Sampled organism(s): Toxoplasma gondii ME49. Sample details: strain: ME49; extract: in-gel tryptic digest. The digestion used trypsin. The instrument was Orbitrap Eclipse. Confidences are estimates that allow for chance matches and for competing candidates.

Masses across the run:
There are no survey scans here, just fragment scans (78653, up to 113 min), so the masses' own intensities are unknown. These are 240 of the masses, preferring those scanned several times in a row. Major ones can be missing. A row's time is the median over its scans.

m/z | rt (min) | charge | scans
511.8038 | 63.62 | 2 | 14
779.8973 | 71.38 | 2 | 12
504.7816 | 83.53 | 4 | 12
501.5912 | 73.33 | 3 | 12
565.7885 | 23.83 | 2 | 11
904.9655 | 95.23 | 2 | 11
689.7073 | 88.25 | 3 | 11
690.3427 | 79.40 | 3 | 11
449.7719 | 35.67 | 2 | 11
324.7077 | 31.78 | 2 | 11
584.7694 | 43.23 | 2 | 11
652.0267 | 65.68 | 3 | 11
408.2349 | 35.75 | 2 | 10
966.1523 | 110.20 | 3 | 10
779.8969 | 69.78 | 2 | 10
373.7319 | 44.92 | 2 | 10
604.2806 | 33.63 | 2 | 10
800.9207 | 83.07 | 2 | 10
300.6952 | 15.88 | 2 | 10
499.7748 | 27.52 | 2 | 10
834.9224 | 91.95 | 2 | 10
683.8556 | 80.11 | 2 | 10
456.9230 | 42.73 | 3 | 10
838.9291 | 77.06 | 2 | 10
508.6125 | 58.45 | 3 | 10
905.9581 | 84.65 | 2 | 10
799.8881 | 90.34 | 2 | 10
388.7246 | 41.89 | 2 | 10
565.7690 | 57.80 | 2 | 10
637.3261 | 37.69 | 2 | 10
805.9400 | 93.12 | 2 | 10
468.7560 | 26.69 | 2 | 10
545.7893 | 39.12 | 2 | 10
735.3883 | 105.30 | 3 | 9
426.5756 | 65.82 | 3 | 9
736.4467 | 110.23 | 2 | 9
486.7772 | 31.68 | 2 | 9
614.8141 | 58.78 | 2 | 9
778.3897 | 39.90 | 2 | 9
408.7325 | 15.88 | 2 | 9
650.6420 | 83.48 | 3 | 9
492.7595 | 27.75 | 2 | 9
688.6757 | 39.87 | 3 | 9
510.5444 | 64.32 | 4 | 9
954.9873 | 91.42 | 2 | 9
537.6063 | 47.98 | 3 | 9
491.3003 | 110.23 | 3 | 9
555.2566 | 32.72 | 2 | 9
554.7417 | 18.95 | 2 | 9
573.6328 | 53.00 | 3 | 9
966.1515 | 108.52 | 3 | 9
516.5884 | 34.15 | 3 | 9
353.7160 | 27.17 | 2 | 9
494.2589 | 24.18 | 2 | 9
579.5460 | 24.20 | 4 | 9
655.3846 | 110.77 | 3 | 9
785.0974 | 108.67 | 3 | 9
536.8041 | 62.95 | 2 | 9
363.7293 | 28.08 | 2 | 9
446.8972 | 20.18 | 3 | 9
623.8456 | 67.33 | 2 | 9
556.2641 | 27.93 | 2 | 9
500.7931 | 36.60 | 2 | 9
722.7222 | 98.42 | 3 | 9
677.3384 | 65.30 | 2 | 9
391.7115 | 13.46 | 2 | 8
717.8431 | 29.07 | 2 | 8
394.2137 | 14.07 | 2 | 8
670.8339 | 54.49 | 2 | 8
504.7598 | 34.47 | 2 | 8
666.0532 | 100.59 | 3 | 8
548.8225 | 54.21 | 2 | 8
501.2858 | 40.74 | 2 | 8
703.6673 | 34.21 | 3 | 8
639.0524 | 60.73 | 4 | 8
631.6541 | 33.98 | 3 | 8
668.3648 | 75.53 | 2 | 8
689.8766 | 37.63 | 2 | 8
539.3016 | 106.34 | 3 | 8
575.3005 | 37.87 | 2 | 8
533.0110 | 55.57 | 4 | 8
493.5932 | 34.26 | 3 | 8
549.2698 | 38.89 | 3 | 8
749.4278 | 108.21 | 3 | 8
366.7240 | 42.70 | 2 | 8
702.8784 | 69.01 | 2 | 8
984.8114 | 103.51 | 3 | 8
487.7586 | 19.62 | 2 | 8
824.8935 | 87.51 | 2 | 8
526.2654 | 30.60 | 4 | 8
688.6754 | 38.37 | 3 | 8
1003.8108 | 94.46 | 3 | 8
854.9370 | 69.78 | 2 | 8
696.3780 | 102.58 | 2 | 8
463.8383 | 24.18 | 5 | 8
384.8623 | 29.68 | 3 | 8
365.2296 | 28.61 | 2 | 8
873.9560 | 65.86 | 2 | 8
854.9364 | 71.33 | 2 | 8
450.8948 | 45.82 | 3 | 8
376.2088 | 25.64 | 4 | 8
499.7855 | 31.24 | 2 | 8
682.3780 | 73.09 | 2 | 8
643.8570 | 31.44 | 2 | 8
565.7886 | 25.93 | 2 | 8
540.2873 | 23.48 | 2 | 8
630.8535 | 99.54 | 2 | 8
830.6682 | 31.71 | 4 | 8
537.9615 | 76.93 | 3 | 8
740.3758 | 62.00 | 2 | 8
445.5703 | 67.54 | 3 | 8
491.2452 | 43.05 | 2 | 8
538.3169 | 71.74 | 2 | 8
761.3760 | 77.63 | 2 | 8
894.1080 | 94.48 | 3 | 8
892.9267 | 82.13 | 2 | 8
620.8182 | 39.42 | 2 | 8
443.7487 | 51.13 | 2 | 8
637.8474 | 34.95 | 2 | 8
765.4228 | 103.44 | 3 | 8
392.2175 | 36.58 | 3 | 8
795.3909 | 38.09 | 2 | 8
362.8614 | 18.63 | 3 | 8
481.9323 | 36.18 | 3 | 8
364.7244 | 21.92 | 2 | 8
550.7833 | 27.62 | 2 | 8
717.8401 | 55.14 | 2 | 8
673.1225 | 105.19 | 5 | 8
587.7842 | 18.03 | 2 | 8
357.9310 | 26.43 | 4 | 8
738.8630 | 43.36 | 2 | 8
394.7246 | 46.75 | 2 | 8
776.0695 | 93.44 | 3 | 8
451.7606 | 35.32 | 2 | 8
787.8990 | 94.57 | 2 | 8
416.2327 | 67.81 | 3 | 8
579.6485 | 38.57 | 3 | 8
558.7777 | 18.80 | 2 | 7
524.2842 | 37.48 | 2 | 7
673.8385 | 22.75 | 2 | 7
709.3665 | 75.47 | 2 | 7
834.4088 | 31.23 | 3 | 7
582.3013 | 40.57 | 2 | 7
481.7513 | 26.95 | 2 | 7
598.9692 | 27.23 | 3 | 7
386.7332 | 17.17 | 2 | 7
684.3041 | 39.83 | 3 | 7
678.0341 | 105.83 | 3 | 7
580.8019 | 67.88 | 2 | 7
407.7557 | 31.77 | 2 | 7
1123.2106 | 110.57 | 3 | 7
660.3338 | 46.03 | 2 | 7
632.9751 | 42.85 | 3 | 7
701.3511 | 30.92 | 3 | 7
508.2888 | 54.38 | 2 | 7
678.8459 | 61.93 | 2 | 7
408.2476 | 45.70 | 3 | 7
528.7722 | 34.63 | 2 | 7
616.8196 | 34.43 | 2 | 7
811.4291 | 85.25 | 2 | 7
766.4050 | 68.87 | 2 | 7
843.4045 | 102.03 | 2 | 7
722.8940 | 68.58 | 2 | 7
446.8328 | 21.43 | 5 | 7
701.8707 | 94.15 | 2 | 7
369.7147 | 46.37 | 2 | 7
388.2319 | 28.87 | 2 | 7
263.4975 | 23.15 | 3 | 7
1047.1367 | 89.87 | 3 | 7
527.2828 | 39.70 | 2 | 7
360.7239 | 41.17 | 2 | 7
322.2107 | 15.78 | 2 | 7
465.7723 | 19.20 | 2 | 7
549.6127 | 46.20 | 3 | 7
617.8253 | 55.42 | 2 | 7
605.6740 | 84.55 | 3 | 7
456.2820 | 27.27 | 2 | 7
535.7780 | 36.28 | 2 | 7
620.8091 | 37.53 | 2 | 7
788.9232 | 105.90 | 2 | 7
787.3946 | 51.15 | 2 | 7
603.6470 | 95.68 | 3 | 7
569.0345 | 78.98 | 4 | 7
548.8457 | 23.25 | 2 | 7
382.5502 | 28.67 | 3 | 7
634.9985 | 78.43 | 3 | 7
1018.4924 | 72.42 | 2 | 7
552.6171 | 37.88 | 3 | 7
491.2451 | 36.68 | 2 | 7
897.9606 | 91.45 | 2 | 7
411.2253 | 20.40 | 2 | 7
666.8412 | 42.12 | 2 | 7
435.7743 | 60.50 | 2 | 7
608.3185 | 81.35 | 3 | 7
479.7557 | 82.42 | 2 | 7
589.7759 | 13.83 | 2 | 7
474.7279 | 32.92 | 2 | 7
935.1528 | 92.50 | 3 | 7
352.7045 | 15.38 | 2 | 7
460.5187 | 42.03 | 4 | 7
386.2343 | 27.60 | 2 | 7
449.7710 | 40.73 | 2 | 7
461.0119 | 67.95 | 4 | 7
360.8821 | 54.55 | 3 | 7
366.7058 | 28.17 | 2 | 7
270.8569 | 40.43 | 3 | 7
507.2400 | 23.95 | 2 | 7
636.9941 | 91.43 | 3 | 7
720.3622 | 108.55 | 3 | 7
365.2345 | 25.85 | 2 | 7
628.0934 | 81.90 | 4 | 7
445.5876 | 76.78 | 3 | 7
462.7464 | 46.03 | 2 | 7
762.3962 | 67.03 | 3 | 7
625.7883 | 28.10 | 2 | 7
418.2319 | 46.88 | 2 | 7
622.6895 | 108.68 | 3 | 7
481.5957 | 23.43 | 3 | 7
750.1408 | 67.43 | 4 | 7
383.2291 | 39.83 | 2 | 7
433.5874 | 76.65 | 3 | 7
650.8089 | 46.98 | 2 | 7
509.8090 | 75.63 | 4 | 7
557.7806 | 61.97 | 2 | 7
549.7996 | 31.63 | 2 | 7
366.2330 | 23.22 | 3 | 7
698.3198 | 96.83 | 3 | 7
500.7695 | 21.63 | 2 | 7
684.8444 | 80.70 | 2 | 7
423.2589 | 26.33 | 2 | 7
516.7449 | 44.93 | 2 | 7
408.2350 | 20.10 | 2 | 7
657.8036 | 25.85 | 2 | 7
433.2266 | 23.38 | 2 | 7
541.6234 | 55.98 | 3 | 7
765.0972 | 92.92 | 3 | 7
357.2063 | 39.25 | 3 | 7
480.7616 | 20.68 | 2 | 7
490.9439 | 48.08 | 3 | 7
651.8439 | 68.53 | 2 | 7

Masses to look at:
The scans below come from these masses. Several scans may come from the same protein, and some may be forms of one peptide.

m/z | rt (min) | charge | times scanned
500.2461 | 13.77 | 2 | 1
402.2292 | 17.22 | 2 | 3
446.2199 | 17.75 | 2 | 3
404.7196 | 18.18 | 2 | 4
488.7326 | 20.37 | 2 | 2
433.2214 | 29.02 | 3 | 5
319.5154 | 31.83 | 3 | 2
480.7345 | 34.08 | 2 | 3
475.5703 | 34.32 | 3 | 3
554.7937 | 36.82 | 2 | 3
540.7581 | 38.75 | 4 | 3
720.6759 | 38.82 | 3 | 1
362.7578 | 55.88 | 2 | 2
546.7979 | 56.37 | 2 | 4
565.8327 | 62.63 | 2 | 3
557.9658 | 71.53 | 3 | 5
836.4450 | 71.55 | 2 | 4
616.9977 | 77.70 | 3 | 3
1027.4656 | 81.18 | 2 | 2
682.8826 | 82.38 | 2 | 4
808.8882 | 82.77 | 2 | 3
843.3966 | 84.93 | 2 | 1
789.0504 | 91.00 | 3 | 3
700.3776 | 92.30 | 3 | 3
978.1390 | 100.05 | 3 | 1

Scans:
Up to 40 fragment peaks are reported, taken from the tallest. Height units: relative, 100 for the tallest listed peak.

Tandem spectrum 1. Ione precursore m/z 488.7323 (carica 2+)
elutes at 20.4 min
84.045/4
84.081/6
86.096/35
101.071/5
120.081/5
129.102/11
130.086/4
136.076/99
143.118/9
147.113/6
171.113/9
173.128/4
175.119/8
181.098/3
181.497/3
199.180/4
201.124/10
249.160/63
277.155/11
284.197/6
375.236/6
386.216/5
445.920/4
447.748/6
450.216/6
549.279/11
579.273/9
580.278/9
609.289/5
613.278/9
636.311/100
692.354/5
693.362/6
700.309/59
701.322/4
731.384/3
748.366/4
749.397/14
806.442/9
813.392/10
Rank 1: YLSYQM(+15.99)R - confident
Fragment annotation:
84.045,Imm-Q-NH3
86.096,Imm-L/I
101.071,Imm-Q
136.076,Imm-Y
173.128,LS-CO internal
175.119,y1
201.124,LS internal
249.160,a2
277.155,b2
386.216,y3-CH4SO
450.216,y3
549.279,y4-CH4SO
613.278,y4
636.311,y5-CH4SO
700.309,y5
749.397,y6-CH4SO
813.392,y6

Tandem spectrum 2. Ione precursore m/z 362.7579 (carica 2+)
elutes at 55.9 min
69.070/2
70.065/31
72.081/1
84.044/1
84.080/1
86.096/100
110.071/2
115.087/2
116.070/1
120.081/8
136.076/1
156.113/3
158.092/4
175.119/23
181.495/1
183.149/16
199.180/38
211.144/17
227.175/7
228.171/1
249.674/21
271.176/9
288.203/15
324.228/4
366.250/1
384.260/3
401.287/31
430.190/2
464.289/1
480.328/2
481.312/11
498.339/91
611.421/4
Rank 1: no peptide assigned

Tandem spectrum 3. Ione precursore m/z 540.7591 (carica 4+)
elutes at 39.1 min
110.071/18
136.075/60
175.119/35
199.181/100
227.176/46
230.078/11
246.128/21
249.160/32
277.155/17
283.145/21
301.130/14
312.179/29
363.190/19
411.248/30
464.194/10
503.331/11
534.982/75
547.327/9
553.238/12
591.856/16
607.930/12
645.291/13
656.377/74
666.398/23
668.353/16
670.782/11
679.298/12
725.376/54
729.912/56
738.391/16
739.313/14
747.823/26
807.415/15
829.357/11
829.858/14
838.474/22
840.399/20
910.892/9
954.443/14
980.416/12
Rank 1: LLLYYHSNSDNDGQEVHR - confident
Fragment annotation:
110.071,Imm-H
136.075,Imm-Y
175.119,y1
199.181,a2
227.176,b2
230.078,DN internal
249.160,LY-CO internal
277.155,LY internal
301.130,YH internal
312.179,y2
363.190,y6^2+
411.248,y3
464.194,YYH internal
503.331,b4
553.238,y14^3+
645.291,y16^3+
666.398,b5
668.353,y5
670.782,y12-NH3^2+
679.298,y12^2+
725.376,y6
739.313,y13-NH3^2+
747.823,y13^2+
829.357,y14^2+
829.858,y14^2+ M+1
840.399,y7
910.892,y15^2+
954.443,y8

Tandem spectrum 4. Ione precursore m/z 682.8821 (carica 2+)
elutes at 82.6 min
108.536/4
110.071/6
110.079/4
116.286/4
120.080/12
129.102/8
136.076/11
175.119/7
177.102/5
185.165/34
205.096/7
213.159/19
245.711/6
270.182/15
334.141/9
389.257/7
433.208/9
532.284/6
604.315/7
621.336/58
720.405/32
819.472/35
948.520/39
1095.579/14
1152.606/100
Rank 1: IVGFEVVPYSVR - confident
Fragment annotation:
120.080,Imm-F
136.076,Imm-Y
175.119,y1
177.102,GF-CO internal
185.165,a2
205.096,GF internal
213.159,b2
270.182,b3
334.141,GFE internal
433.208,VGFE internal
604.315,y5-NH3
621.336,y5
720.405,y6
819.472,y7
948.520,y8
1095.579,y9
1152.606,y10

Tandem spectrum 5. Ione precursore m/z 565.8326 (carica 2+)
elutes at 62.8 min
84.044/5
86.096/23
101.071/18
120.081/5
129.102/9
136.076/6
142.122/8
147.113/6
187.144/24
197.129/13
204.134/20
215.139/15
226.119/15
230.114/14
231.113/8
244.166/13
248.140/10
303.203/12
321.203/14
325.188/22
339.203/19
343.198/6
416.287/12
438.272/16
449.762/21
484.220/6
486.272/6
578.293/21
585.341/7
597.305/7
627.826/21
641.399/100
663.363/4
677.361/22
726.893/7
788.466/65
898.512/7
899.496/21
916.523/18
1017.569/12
Rank 1: LTQFPQLVGK - confident
Fragment annotation:
84.044,Imm-Q-NH3
86.096,Imm-L/I
101.071,Imm-Q
120.081,Imm-F
129.102,y1-H2O
147.113,y1
187.144,a2
197.129,b2-H2O
204.134,y2
215.139,b2
226.119,PQ internal
230.114,TQ internal
303.203,y3
321.203,y6^2+
325.188,b3-H2O
339.203,PQL internal
343.198,b3
416.287,y4
438.272,PQLV internal
486.272,FPQL internal
641.399,y6
788.466,y7
899.496,y8-NH3
916.523,y8
1017.569,y9

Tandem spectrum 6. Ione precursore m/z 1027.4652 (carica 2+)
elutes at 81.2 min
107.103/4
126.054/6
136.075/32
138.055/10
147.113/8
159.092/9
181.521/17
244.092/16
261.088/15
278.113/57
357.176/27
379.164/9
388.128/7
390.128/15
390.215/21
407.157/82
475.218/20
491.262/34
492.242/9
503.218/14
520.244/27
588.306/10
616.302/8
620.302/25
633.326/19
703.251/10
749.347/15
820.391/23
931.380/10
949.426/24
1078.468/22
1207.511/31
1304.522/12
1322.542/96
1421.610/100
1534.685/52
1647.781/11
Rank 1: YNELLVDEEEAEETGWK - confident
Fragment annotation:
136.075,Imm-Y
147.113,y1
159.092,Imm-W
244.092,NE internal
261.088,b2-NH3
278.113,b2
357.176,NEL internal
379.164,a3
390.128,b3-NH3
390.215,y3
407.157,b3
475.218,y8^2+
491.262,y4
503.218,b4-NH3
520.244,b4
616.302,b5-NH3
620.302,y5
633.326,b5
749.347,y6
820.391,y7
949.426,y8
1078.468,y9
1207.511,y10
1304.522,y11-H2O
1322.542,y11
1421.610,y12
1534.685,y13
1647.781,y14

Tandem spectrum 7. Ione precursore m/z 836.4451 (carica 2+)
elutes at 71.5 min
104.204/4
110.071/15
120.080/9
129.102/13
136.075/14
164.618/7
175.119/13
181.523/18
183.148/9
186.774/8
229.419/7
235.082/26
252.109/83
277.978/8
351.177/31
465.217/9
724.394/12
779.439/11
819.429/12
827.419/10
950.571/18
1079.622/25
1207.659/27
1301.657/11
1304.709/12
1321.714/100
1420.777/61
Rank 1: NHVNQELLTLTFSR - confident
Fragment annotation:
110.071,Imm-H
120.080,Imm-F
175.119,y1
235.082,b2-NH3
252.109,b2
351.177,b3
465.217,b4
724.394,y6
950.571,y8
1079.622,y9
1207.659,y10
1304.709,y11-NH3
1321.714,y11
1420.777,y12

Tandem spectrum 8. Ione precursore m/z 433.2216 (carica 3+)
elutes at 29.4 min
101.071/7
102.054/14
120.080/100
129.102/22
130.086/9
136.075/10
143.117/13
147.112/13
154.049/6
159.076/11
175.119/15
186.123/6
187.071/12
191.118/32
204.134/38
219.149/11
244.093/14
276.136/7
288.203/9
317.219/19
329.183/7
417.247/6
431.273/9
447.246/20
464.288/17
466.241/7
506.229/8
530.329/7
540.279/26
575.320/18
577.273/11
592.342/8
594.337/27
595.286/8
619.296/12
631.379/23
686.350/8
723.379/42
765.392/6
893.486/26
Rank 1: AFGEGLEYQRK - confident
Fragment annotation:
101.071,Imm-Q
102.054,Imm-E
120.080,Imm-F
129.102,y1-H2O
130.086,y1-NH3
136.075,Imm-Y
147.112,y1
159.076,GE-CO internal
187.071,GE internal
191.118,a2
244.093,GEG internal
276.136,b3
431.273,y3
447.246,y7^2+
540.279,y9^2+
577.273,EYQR internal
594.337,y4
723.379,y5
893.486,y7

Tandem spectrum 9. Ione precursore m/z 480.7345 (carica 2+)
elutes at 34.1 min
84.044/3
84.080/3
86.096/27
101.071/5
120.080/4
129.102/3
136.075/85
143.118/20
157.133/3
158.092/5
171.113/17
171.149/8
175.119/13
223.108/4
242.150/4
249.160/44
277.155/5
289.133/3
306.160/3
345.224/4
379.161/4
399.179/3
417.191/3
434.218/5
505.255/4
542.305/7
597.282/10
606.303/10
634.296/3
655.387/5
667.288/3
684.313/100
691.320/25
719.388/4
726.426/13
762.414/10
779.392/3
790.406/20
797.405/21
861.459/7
Relative to scan 1, the neutral mass is about 16.00 Da lighter. Shared peaks include scan 1's b2 and y1. Moved by the same mass: that scan's y3 to 434.218, y4 to 597.282, y5 to 684.313, y6 to 797.405.
Rank 1: YLSYQMR - confident
Fragment annotation:
84.044,Imm-Q-NH3
86.096,Imm-L/I
101.071,Imm-Q
136.075,Imm-Y
158.092,y1-NH3
175.119,y1
249.160,a2
277.155,b2
289.133,y2-NH3
306.160,y2
379.161,SYQ internal
417.191,y3-NH3
434.218,y3
597.282,y4
667.288,y5-NH3
684.313,y5
779.392,y6-H2O
797.405,y6

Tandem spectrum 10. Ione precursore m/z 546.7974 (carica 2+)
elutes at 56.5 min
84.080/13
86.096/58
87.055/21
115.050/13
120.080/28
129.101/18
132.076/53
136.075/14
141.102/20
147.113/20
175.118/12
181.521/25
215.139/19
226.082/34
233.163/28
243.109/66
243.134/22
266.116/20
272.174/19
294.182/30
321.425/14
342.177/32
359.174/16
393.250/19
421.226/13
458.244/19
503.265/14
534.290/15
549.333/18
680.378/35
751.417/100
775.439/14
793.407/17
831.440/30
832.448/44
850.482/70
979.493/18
Rank 1: NQVAMGVVFK - confident
Fragment annotation:
84.080,Imm-K-NH3
87.055,a1
120.080,Imm-F
129.101,y1-H2O
147.113,y1
226.082,b2-NH3
243.109,b2
294.182,y2
342.177,b3
359.174,VAMG internal
393.250,y3
549.333,y5
680.378,y6
751.417,y7
850.482,y8

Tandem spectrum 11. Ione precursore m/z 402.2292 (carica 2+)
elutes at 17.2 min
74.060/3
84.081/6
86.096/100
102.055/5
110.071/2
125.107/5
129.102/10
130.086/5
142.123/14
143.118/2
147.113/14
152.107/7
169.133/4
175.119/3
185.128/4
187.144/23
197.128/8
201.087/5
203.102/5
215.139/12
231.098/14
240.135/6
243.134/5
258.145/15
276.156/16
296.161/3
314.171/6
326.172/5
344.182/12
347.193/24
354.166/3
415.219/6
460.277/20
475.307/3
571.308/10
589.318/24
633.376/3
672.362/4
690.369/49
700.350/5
Rank 1: LTELAEK - confident
Fragment annotation:
74.060,Imm-T
84.081,Imm-K-NH3
86.096,Imm-L/I
102.055,Imm-E
129.102,y1-H2O
130.086,y1-NH3
147.113,y1
185.128,LA internal
187.144,a2
197.128,b2-H2O
201.087,AE internal
203.102,TE-CO internal
215.139,b2
231.098,TE internal
243.134,EL internal
258.145,y2-H2O
276.156,y2
296.161,ELA-H2O internal
314.171,ELA internal
326.172,b3-H2O
344.182,b3
347.193,y3
415.219,TELA internal
460.277,y4
571.308,y5-H2O
589.318,y5
672.362,y6-H2O
690.369,y6

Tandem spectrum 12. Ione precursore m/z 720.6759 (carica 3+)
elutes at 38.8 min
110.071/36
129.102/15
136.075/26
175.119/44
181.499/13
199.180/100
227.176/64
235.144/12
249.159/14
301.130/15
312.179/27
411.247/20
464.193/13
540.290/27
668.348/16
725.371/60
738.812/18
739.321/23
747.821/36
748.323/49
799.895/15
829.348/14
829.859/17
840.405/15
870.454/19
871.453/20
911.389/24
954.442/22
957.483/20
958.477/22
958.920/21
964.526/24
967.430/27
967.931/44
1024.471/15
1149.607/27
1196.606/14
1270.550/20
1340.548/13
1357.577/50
The same neutral mass as scan 3, in a different charge state and at about the same time. Shared peaks include scan 3's y2, y3, y5, y6, y7, y8, y13^2+ and y14^2+.
Rank 1: LLLYYHSNSDNDGQEVHR - confident
Fragment annotation:
110.071,Imm-H
136.075,Imm-Y
175.119,y1
199.180,a2
227.176,b2
301.130,YH internal
312.179,y2
411.247,y3
464.193,YYH internal
540.290,y4
668.348,y5
725.371,y6
738.812,y13-H2O^2+
747.821,y13^2+
748.323,y13^2+ M+1
829.348,y14^2+
840.405,y7
954.442,y8
958.920,y16-NH3^2+
967.430,y16^2+
967.931,y16^2+ M+1
1270.550,y11
1340.548,y12-NH3
1357.577,y12

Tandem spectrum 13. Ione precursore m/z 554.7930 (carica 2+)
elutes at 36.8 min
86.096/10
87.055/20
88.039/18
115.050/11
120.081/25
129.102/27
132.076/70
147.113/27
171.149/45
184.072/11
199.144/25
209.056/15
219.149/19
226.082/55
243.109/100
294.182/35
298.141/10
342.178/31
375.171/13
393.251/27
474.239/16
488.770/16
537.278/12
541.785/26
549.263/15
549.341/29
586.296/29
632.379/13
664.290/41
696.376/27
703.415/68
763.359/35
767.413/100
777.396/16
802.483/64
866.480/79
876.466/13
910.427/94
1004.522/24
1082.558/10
Compared with scan 10, this peptide measures about 15.99 Da heavier. The peaks in common include that scan's b2, b3, y1, y2, y3 and y5. Shifted by that mass: scan 10's y6 to 696.376, y7 to 767.413, y8 to 866.480.
Rank 1: NQVAM(+15.99)GVVFK - confident
Fragment annotation:
87.055,a1
120.081,Imm-F
129.102,y1-H2O
147.113,y1
171.149,VV-CO internal
199.144,VV internal
226.082,b2-NH3
243.109,b2
294.182,y2
342.178,b3
375.171,VAM(+15.99)G internal
393.251,y3
549.341,y5
632.379,y6-CH4SO
696.376,y6
703.415,y7-CH4SO
767.413,y7
802.483,y8-CH4SO
866.480,y8

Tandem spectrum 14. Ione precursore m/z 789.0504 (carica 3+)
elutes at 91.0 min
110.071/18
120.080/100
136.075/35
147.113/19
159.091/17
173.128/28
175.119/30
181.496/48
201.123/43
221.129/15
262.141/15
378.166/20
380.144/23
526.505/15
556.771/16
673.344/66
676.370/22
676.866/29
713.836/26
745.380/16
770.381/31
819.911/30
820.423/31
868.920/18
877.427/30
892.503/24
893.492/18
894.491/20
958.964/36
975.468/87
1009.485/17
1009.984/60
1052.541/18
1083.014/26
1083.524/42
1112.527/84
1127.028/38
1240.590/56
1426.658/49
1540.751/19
Rank 1: ISFTYDVLWQHSNTPWSQR - confident
Fragment annotation:
110.071,Imm-H
120.080,Imm-F
136.075,Imm-Y
159.091,Imm-W
173.128,a2
175.119,y1
201.123,b2
378.166,YDV internal
380.144,TYD internal
556.771,y9^2+
673.344,y5
713.836,y11^2+
770.381,y12^2+
819.911,y13^2+
868.920,y14-NH3^2+
877.427,y14^2+
958.964,y15^2+
975.468,y8
1009.485,y16^2+
1083.014,y17^2+
1083.524,y17^2+ M+1
1112.527,y9
1240.590,y10
1426.658,y11

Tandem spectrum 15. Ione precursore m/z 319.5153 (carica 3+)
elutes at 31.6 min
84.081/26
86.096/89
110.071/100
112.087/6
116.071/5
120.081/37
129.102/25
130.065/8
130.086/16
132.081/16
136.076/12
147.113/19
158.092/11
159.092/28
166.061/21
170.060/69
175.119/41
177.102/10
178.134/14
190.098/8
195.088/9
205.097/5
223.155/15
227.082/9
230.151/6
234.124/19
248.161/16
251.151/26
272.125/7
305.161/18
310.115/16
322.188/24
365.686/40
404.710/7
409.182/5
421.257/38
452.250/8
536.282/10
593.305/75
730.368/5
Rank 1: LLHGDVFR - confident
Fragment annotation:
86.096,Imm-L/I
110.071,Imm-H
112.087,Imm-R-NH3
120.081,Imm-F
158.092,y1-NH3
175.119,y1
195.088,HG internal
223.155,LH-CO internal
251.151,LH internal
272.125,GDV internal
305.161,y2-NH3
310.115,HGD internal
322.188,y2
365.686,y6^2+
409.182,HGDV internal
421.257,b4
536.282,b5
593.305,y5
730.368,y6

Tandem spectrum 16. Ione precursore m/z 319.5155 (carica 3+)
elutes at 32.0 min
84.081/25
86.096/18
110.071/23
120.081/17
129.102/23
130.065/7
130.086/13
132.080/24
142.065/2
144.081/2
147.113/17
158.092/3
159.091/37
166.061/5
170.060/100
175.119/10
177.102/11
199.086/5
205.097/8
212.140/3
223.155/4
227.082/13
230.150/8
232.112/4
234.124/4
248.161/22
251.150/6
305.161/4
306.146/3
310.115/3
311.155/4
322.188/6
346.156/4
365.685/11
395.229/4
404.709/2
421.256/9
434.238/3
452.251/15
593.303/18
The same precursor as scan 15 and at about the same time. The peaks in common include that scan's b4, y1, y2, y5 and y6^2+.
Rank 1: LLHGDVFR - confident
Fragment annotation:
86.096,Imm-L/I
110.071,Imm-H
120.081,Imm-F
158.092,y1-NH3
175.119,y1
305.161,y2-NH3
310.115,HGD internal
322.188,y2
365.685,y6^2+
421.256,b4
593.303,y5

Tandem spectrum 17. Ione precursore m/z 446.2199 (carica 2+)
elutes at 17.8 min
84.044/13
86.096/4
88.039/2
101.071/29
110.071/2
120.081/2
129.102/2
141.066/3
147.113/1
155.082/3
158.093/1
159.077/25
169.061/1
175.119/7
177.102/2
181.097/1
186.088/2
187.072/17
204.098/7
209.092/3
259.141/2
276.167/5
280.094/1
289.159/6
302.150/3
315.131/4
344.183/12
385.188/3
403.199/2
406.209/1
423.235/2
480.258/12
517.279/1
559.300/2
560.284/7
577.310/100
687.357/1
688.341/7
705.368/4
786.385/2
Rank 1: DAQPGFTR - confident
Fragment annotation:
84.044,Imm-Q-NH3
88.039,a1
101.071,Imm-Q
120.081,Imm-F
155.082,PG internal
158.093,y1-NH3
159.077,a2
169.061,b2-H2O
175.119,y1
187.072,b2
259.141,y2-NH3
276.167,y2
289.159,y5^2+
302.150,PGF internal
315.131,b3
344.183,y6-H2O^2+
403.199,PGFT internal
406.209,y3-NH3
423.235,y3
480.258,y4
559.300,y5-H2O
560.284,y5-NH3
577.310,y5
687.357,y6-H2O
688.341,y6-NH3
705.368,y6

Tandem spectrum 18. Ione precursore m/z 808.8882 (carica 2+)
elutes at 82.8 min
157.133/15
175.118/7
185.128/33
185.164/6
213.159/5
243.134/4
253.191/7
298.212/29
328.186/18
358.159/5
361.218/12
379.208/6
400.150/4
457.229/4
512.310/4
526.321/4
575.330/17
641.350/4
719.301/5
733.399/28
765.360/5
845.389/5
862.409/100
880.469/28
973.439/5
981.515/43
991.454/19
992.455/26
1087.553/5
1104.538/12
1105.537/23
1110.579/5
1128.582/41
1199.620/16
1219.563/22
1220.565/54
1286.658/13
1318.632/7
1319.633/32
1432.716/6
Rank 1: ADGSSAFTFGTPVGFR - confident
Fragment annotation:
175.118,y1
379.208,y3
400.150,b5-H2O
575.330,y5
719.301,b8-H2O
733.399,y7
880.469,y8
981.515,y9
1110.579,y10-H2O
1128.582,y10
1199.620,y11
1220.565,b13-H2O
1286.658,y12

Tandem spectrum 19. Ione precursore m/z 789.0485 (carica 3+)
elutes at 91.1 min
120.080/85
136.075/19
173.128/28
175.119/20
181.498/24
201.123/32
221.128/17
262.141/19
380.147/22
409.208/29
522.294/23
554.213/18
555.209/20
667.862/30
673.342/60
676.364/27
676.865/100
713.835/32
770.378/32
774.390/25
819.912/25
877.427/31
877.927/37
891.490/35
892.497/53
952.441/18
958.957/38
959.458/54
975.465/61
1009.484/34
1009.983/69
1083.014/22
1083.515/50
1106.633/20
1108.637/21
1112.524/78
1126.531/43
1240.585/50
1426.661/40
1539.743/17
Same precursor as scan 14 and at about the same time. The peaks in common include that scan's y11, y11^2+, y12^2+, y13^2+, y14^2+, y15^2+, y16^2+ and y17^2+.
Rank 1: ISFTYDVLWQHSNTPWSQR - confident
Fragment annotation:
120.080,Imm-F
136.075,Imm-Y
173.128,a2
175.119,y1
201.123,b2
380.147,TYD internal
673.342,y5
713.835,y11^2+
770.378,y12^2+
774.390,y6
819.912,y13^2+
877.427,y14^2+
877.927,y14^2+ M+1
958.957,y15^2+
959.458,y15^2+ M+1
975.465,y8
1009.484,y16^2+
1009.983,y16^2+ M+1
1083.014,y17^2+
1083.515,y17^2+ M+1
1112.524,y9
1126.531,y18^2+
1240.585,y10
1426.661,y11
1539.743,y12

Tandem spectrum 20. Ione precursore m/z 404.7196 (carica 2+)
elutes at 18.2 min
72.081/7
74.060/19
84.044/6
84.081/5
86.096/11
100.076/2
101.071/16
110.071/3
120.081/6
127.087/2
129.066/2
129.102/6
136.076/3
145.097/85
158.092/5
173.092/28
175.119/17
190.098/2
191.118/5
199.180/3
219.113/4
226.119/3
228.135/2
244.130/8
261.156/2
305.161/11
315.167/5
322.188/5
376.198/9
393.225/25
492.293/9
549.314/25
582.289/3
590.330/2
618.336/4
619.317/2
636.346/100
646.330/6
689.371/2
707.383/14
Rank 1: TASGVAFR - confident
Fragment annotation:
72.081,Imm-V
74.060,a1
120.081,Imm-F
145.097,a2
158.092,y1-NH3
173.092,b2
175.119,y1
191.118,AF-CO internal
219.113,AF internal
226.119,SGV-H2O internal
228.135,GVA internal
244.130,SGV internal
305.161,y2-NH3
315.167,ASGV internal
322.188,y2
376.198,y3-NH3
393.225,y3
492.293,y4
549.314,y5
618.336,y6-H2O
619.317,y6-NH3
636.346,y6
689.371,y7-H2O
707.383,y7

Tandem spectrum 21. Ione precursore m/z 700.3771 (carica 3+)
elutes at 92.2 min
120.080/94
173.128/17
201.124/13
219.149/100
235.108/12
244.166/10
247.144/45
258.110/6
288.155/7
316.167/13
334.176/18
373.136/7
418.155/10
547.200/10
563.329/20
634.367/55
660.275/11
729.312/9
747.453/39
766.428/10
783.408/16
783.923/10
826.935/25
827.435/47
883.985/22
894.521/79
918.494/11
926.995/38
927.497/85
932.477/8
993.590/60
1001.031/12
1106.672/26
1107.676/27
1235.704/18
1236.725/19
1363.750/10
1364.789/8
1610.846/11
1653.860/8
Rank 1: VFSLSSDQEIVFLAYRPK - confident
Fragment annotation:
120.080,Imm-F
173.128,SL-CO internal
201.124,SL internal
219.149,a2
235.108,FS internal
244.166,y2
247.144,b2
258.110,QE internal
288.155,SLS internal
316.167,b3-H2O
334.176,b3
373.136,DQE internal
418.155,SSDQ internal
563.329,y4
634.367,y5
747.453,y6
826.935,y14^2+
827.435,y14^2+ M+1
894.521,y7
926.995,y16^2+
993.590,y8
1106.672,y9
1107.676,y9 M+1
1235.704,y10

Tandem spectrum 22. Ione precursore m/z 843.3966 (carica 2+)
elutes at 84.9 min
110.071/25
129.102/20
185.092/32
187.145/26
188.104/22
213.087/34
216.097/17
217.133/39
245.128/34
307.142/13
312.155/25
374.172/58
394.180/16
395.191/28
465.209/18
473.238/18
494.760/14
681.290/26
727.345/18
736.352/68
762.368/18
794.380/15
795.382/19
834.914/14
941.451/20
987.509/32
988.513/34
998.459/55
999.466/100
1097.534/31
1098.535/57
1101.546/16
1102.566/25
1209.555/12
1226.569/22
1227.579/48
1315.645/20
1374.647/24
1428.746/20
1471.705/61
Rank 1: NTPFEVGFLTDASC(+57.02)K - confident
Fragment annotation:
129.102,y1-H2O
188.104,a2
216.097,b2
307.142,y2
374.172,PFE internal
394.180,y3
465.209,y4
473.238,PFEV internal
681.290,y6
727.345,b7-H2O
794.380,y7
941.451,y8
987.509,b9-H2O
988.513,b9-H2O M+1
998.459,y9
1097.534,y10
1209.555,y11-NH3
1226.569,y11

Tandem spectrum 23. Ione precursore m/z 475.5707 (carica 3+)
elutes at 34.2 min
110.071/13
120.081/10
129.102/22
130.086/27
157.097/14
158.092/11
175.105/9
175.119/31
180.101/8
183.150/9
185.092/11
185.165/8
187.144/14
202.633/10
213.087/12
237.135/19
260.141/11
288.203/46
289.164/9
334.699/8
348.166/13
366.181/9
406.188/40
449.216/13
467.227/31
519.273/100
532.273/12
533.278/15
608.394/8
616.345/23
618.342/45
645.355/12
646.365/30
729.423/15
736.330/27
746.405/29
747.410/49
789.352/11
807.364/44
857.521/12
Rank 1: HVETPDGAVLC(+57.02)AR - confident
Fragment annotation:
110.071,Imm-H
158.092,y1-NH3
175.119,y1
185.092,PD-CO internal
213.087,PD internal
237.135,b2
260.141,y4^2+
348.166,b3-H2O
366.181,b3
406.188,y3
449.216,b4-H2O
467.227,b4
519.273,y4
618.342,y5
736.330,b7
746.405,y7
789.352,b8-H2O
807.364,b8

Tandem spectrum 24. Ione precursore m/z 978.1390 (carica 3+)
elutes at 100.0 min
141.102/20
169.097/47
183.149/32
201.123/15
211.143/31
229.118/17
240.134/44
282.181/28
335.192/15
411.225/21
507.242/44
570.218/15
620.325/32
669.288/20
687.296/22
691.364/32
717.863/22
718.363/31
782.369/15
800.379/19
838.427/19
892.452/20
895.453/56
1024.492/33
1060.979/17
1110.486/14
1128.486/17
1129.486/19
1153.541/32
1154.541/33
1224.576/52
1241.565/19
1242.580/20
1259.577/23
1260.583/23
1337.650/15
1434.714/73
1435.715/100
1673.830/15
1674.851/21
Rank 1: EAGESGGVLGDSSLPAAPLAEEGFALGDSTK - probable
Fragment annotation:
141.102,PA-CO internal
169.097,PA internal
183.149,LP-CO internal
201.123,SL internal
211.143,LP internal
240.134,PAA internal
282.181,LPA internal
335.192,y3
411.225,PLAE internal
507.242,y5
570.218,b7-H2O
620.325,y6
669.288,b8-H2O
687.296,b8
691.364,y7
717.863,y14^2+
718.363,y14^2+ M+1
782.369,b9-H2O
800.379,b9
838.427,y8
895.453,y9
1024.492,y10
1128.486,b13-H2O
1129.486,b13-H2O M+1
1153.541,y11
1154.541,y11 M+1
1224.576,y12
1241.565,b14-H2O
1259.577,b14
1260.583,b14 M+1
1337.650,y13
1434.714,y14
1435.715,y14 M+1
1673.830,y17

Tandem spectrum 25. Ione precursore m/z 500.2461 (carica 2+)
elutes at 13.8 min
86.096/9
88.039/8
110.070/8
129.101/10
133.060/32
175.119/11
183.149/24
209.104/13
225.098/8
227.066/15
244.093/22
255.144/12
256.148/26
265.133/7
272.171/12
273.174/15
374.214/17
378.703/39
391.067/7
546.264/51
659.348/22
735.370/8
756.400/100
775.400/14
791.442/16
Rank 1: DQPIGDAQR - confident
Fragment annotation:
86.096,Imm-L/I
88.039,a1
175.119,y1
227.066,b2-NH3
244.093,b2
374.214,y3
378.703,y7^2+
546.264,y5
659.348,y6
756.400,y7

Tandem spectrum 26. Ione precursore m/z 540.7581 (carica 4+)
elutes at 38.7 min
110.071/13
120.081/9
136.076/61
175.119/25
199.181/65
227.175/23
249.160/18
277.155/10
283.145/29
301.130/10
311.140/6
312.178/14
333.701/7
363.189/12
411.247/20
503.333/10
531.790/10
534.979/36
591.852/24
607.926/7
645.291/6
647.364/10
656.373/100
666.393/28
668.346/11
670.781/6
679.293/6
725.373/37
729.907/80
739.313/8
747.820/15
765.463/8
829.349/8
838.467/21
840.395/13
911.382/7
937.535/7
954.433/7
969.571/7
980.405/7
The same neutral mass as scan 12, at another charge and at about the same time. Recurring here: scan 12's y2, y3, y5, y6, y7, y8, y13^2+ and y14^2+.
Rank 1: LLLYYHSNSDNDGQEVHR - confident
Fragment annotation:
110.071,Imm-H
136.076,Imm-Y
175.119,y1
199.181,a2
227.175,b2
249.160,LY-CO internal
277.155,LY internal
301.130,YH internal
312.178,y2
363.189,y6^2+
411.247,y3
503.333,b4
645.291,y16^3+
666.393,b5
668.346,y5
670.781,y12-NH3^2+
679.293,y12^2+
725.373,y6
739.313,y13-NH3^2+
747.820,y13^2+
829.349,y14^2+
840.395,y7
954.433,y8

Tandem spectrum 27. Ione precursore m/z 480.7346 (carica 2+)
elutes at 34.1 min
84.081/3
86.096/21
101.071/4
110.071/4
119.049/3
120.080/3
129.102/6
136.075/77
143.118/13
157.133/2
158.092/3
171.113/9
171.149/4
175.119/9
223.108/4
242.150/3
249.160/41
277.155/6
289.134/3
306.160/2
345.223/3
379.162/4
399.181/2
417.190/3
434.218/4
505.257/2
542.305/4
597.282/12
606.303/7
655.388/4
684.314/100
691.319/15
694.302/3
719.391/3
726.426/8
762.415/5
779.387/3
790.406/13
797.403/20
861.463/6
Same precursor as scan 9 and at about the same time. Recurring here: that scan's b2, y1, y2, y3, y4, y5 and y6.
Rank 1: YLSYQMR - confident
Fragment annotation:
86.096,Imm-L/I
101.071,Imm-Q
136.075,Imm-Y
158.092,y1-NH3
175.119,y1
249.160,a2
277.155,b2
289.134,y2-NH3
306.160,y2
379.162,SYQ internal
417.190,y3-NH3
434.218,y3
597.282,y4
684.314,y5
779.387,y6-H2O
797.403,y6

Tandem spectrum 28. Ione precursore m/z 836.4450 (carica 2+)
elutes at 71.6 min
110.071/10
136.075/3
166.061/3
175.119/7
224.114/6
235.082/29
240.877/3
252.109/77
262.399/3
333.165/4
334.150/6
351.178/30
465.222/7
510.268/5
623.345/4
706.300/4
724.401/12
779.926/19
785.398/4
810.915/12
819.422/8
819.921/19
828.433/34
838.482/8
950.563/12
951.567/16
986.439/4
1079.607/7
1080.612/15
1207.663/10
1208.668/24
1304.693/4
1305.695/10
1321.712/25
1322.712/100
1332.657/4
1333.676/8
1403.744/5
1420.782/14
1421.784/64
The same precursor as scan 7 and at about the same time. Shared peaks include scan 7's b4, y1, y6, y8, y9, y10, y11 and y12.
Rank 1: NHVNQELLTLTFSR - confident
Fragment annotation:
110.071,Imm-H
175.119,y1
224.114,a2
235.082,b2-NH3
252.109,b2
333.165,b3-H2O
334.150,b3-NH3
351.178,b3
465.222,b4
510.268,y4
623.345,y5
724.401,y6
950.563,y8
1079.607,y9
1207.663,y10
1304.693,y11-NH3
1321.712,y11
1403.744,y12-NH3
1420.782,y12

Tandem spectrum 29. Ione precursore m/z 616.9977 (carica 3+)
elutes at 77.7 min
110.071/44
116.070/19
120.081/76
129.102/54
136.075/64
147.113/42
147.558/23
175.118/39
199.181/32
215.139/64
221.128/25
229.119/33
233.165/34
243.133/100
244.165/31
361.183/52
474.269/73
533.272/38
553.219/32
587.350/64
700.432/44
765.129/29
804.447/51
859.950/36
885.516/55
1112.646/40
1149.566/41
Rank 1: IEVEEHNLGQILLADR - confident
Fragment annotation:
110.071,Imm-H
175.118,y1
215.139,a2
229.119,EV internal
243.133,b2
361.183,y3
474.269,y4
587.350,y5
700.432,y6
859.950,y15-NH3^2+
885.516,y8
1112.646,y10
1149.566,b10

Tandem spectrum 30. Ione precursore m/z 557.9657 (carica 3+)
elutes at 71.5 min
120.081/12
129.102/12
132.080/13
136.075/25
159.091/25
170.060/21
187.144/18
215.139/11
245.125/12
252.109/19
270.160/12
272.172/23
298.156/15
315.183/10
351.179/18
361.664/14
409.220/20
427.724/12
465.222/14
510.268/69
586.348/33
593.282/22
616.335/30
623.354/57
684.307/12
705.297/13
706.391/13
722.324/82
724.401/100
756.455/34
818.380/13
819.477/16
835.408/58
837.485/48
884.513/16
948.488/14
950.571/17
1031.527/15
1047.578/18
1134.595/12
Same neutral mass as scan 28, at another charge and at about the same time. Shared peaks include scan 28's b2, b3, b4, y4, y5, y6 and y8.
Rank 1: NHVNQELLTLTFSR - confident
Fragment annotation:
120.081,Imm-F
187.144,LT-CO internal
215.139,LT internal
245.125,y2-NH3
252.109,b2
351.179,b3
361.664,b6^2+
409.220,y3
465.222,b4
510.268,y4
593.282,b5
623.354,y5
705.297,b6-NH3
706.391,y6-H2O
722.324,b6
724.401,y6
818.380,b7-NH3
819.477,y7-H2O
835.408,b7
837.485,y7
948.488,b8
950.571,y8
1031.527,b9-H2O

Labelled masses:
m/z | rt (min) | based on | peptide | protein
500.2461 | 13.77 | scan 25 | DQPIGDAQR | Transmembrane 9 superfamily member (S8GHX4)
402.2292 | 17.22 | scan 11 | LTELAEK | Thioredoxin domain-containing protein (S8F2N8)
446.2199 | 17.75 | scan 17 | DAQPGFTR | Thioredoxin domain-containing protein (S8F2N8)
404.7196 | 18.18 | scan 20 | TASGVAFR | Thioredoxin domain-containing protein (S8F2N8)
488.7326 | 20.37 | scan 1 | YLSYQM(+15.99)R | Thioredoxin domain-containing protein (S8F2N8)
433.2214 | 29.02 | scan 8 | AFGEGLEYQRK | Thioredoxin domain-containing protein (S8F2N8)
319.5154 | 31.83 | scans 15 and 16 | LLHGDVFR | Transmembrane 9 superfamily member (S8GHX4)
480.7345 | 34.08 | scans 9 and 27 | YLSYQMR | Thioredoxin domain-containing protein (S8F2N8)
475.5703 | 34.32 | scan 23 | HVETPDGAVLC(+57.02)AR | Transmembrane 9 superfamily member (S8GHX4)
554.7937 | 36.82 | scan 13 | NQVAM(+15.99)GVVFK | Thioredoxin domain-containing protein (S8F2N8)
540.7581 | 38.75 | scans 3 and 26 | LLLYYHSNSDNDGQEVHR | Transmembrane 9 superfamily member (S8GHX4)
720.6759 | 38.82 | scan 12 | LLLYYHSNSDNDGQEVHR | Transmembrane 9 superfamily member (S8GHX4)
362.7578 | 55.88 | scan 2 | unassigned | -
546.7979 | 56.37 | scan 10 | NQVAMGVVFK | Thioredoxin domain-containing protein (S8F2N8)
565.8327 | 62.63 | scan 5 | LTQFPQLVGK | Thioredoxin domain-containing protein (S8F2N8)
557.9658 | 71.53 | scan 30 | NHVNQELLTLTFSR | Thioredoxin domain-containing protein (S8F2N8)
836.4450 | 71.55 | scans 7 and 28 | NHVNQELLTLTFSR | Thioredoxin domain-containing protein (S8F2N8)
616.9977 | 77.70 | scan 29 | IEVEEHNLGQILLADR | Transmembrane 9 superfamily member (S8GHX4)
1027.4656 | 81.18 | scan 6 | YNELLVDEEEAEETGWK | Transmembrane 9 superfamily member (S8GHX4)
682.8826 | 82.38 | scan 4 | IVGFEVVPYSVR | Transmembrane 9 superfamily member (S8GHX4)
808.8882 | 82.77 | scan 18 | ADGSSAFTFGTPVGFR | Transmembrane 9 superfamily member (S8GHX4)
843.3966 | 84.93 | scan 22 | NTPFEVGFLTDASC(+57.02)K | Transmembrane 9 superfamily member (S8GHX4)
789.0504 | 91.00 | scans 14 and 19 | ISFTYDVLWQHSNTPWSQR | Transmembrane 9 superfamily member (S8GHX4)
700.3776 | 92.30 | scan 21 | VFSLSSDQEIVFLAYRPK | Thioredoxin domain-containing protein (S8F2N8)
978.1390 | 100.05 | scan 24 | EAGESGGVLGDSSLPAAPLAEEGFALGDSTK | Transmembrane 9 superfamily member (S8GHX4)

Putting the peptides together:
- Scans 1, 5, 7, 8, 9, 10, 11, 13, 17, 20, 21, 27, 28 and 30: 9 peptides of Thioredoxin domain-containing protein (TGME49_204480, S8F2N8). These scans cover residues 419-435, 443-453, 491-504, 511-518, 560-566, 580-605 and 639-648 of its 659 residues.
- Scans 3, 4, 6, 12, 14, 15, 16, 18, 19, 22, 23, 24, 25, 26 and 29: 11 peptides of Transmembrane 9 superfamily member (TGME49_290940, S8GHX4). These scans cover residues 82-97, 100-114, 119-127, 156-171, 184-276 and 324-348 of its 654 residues.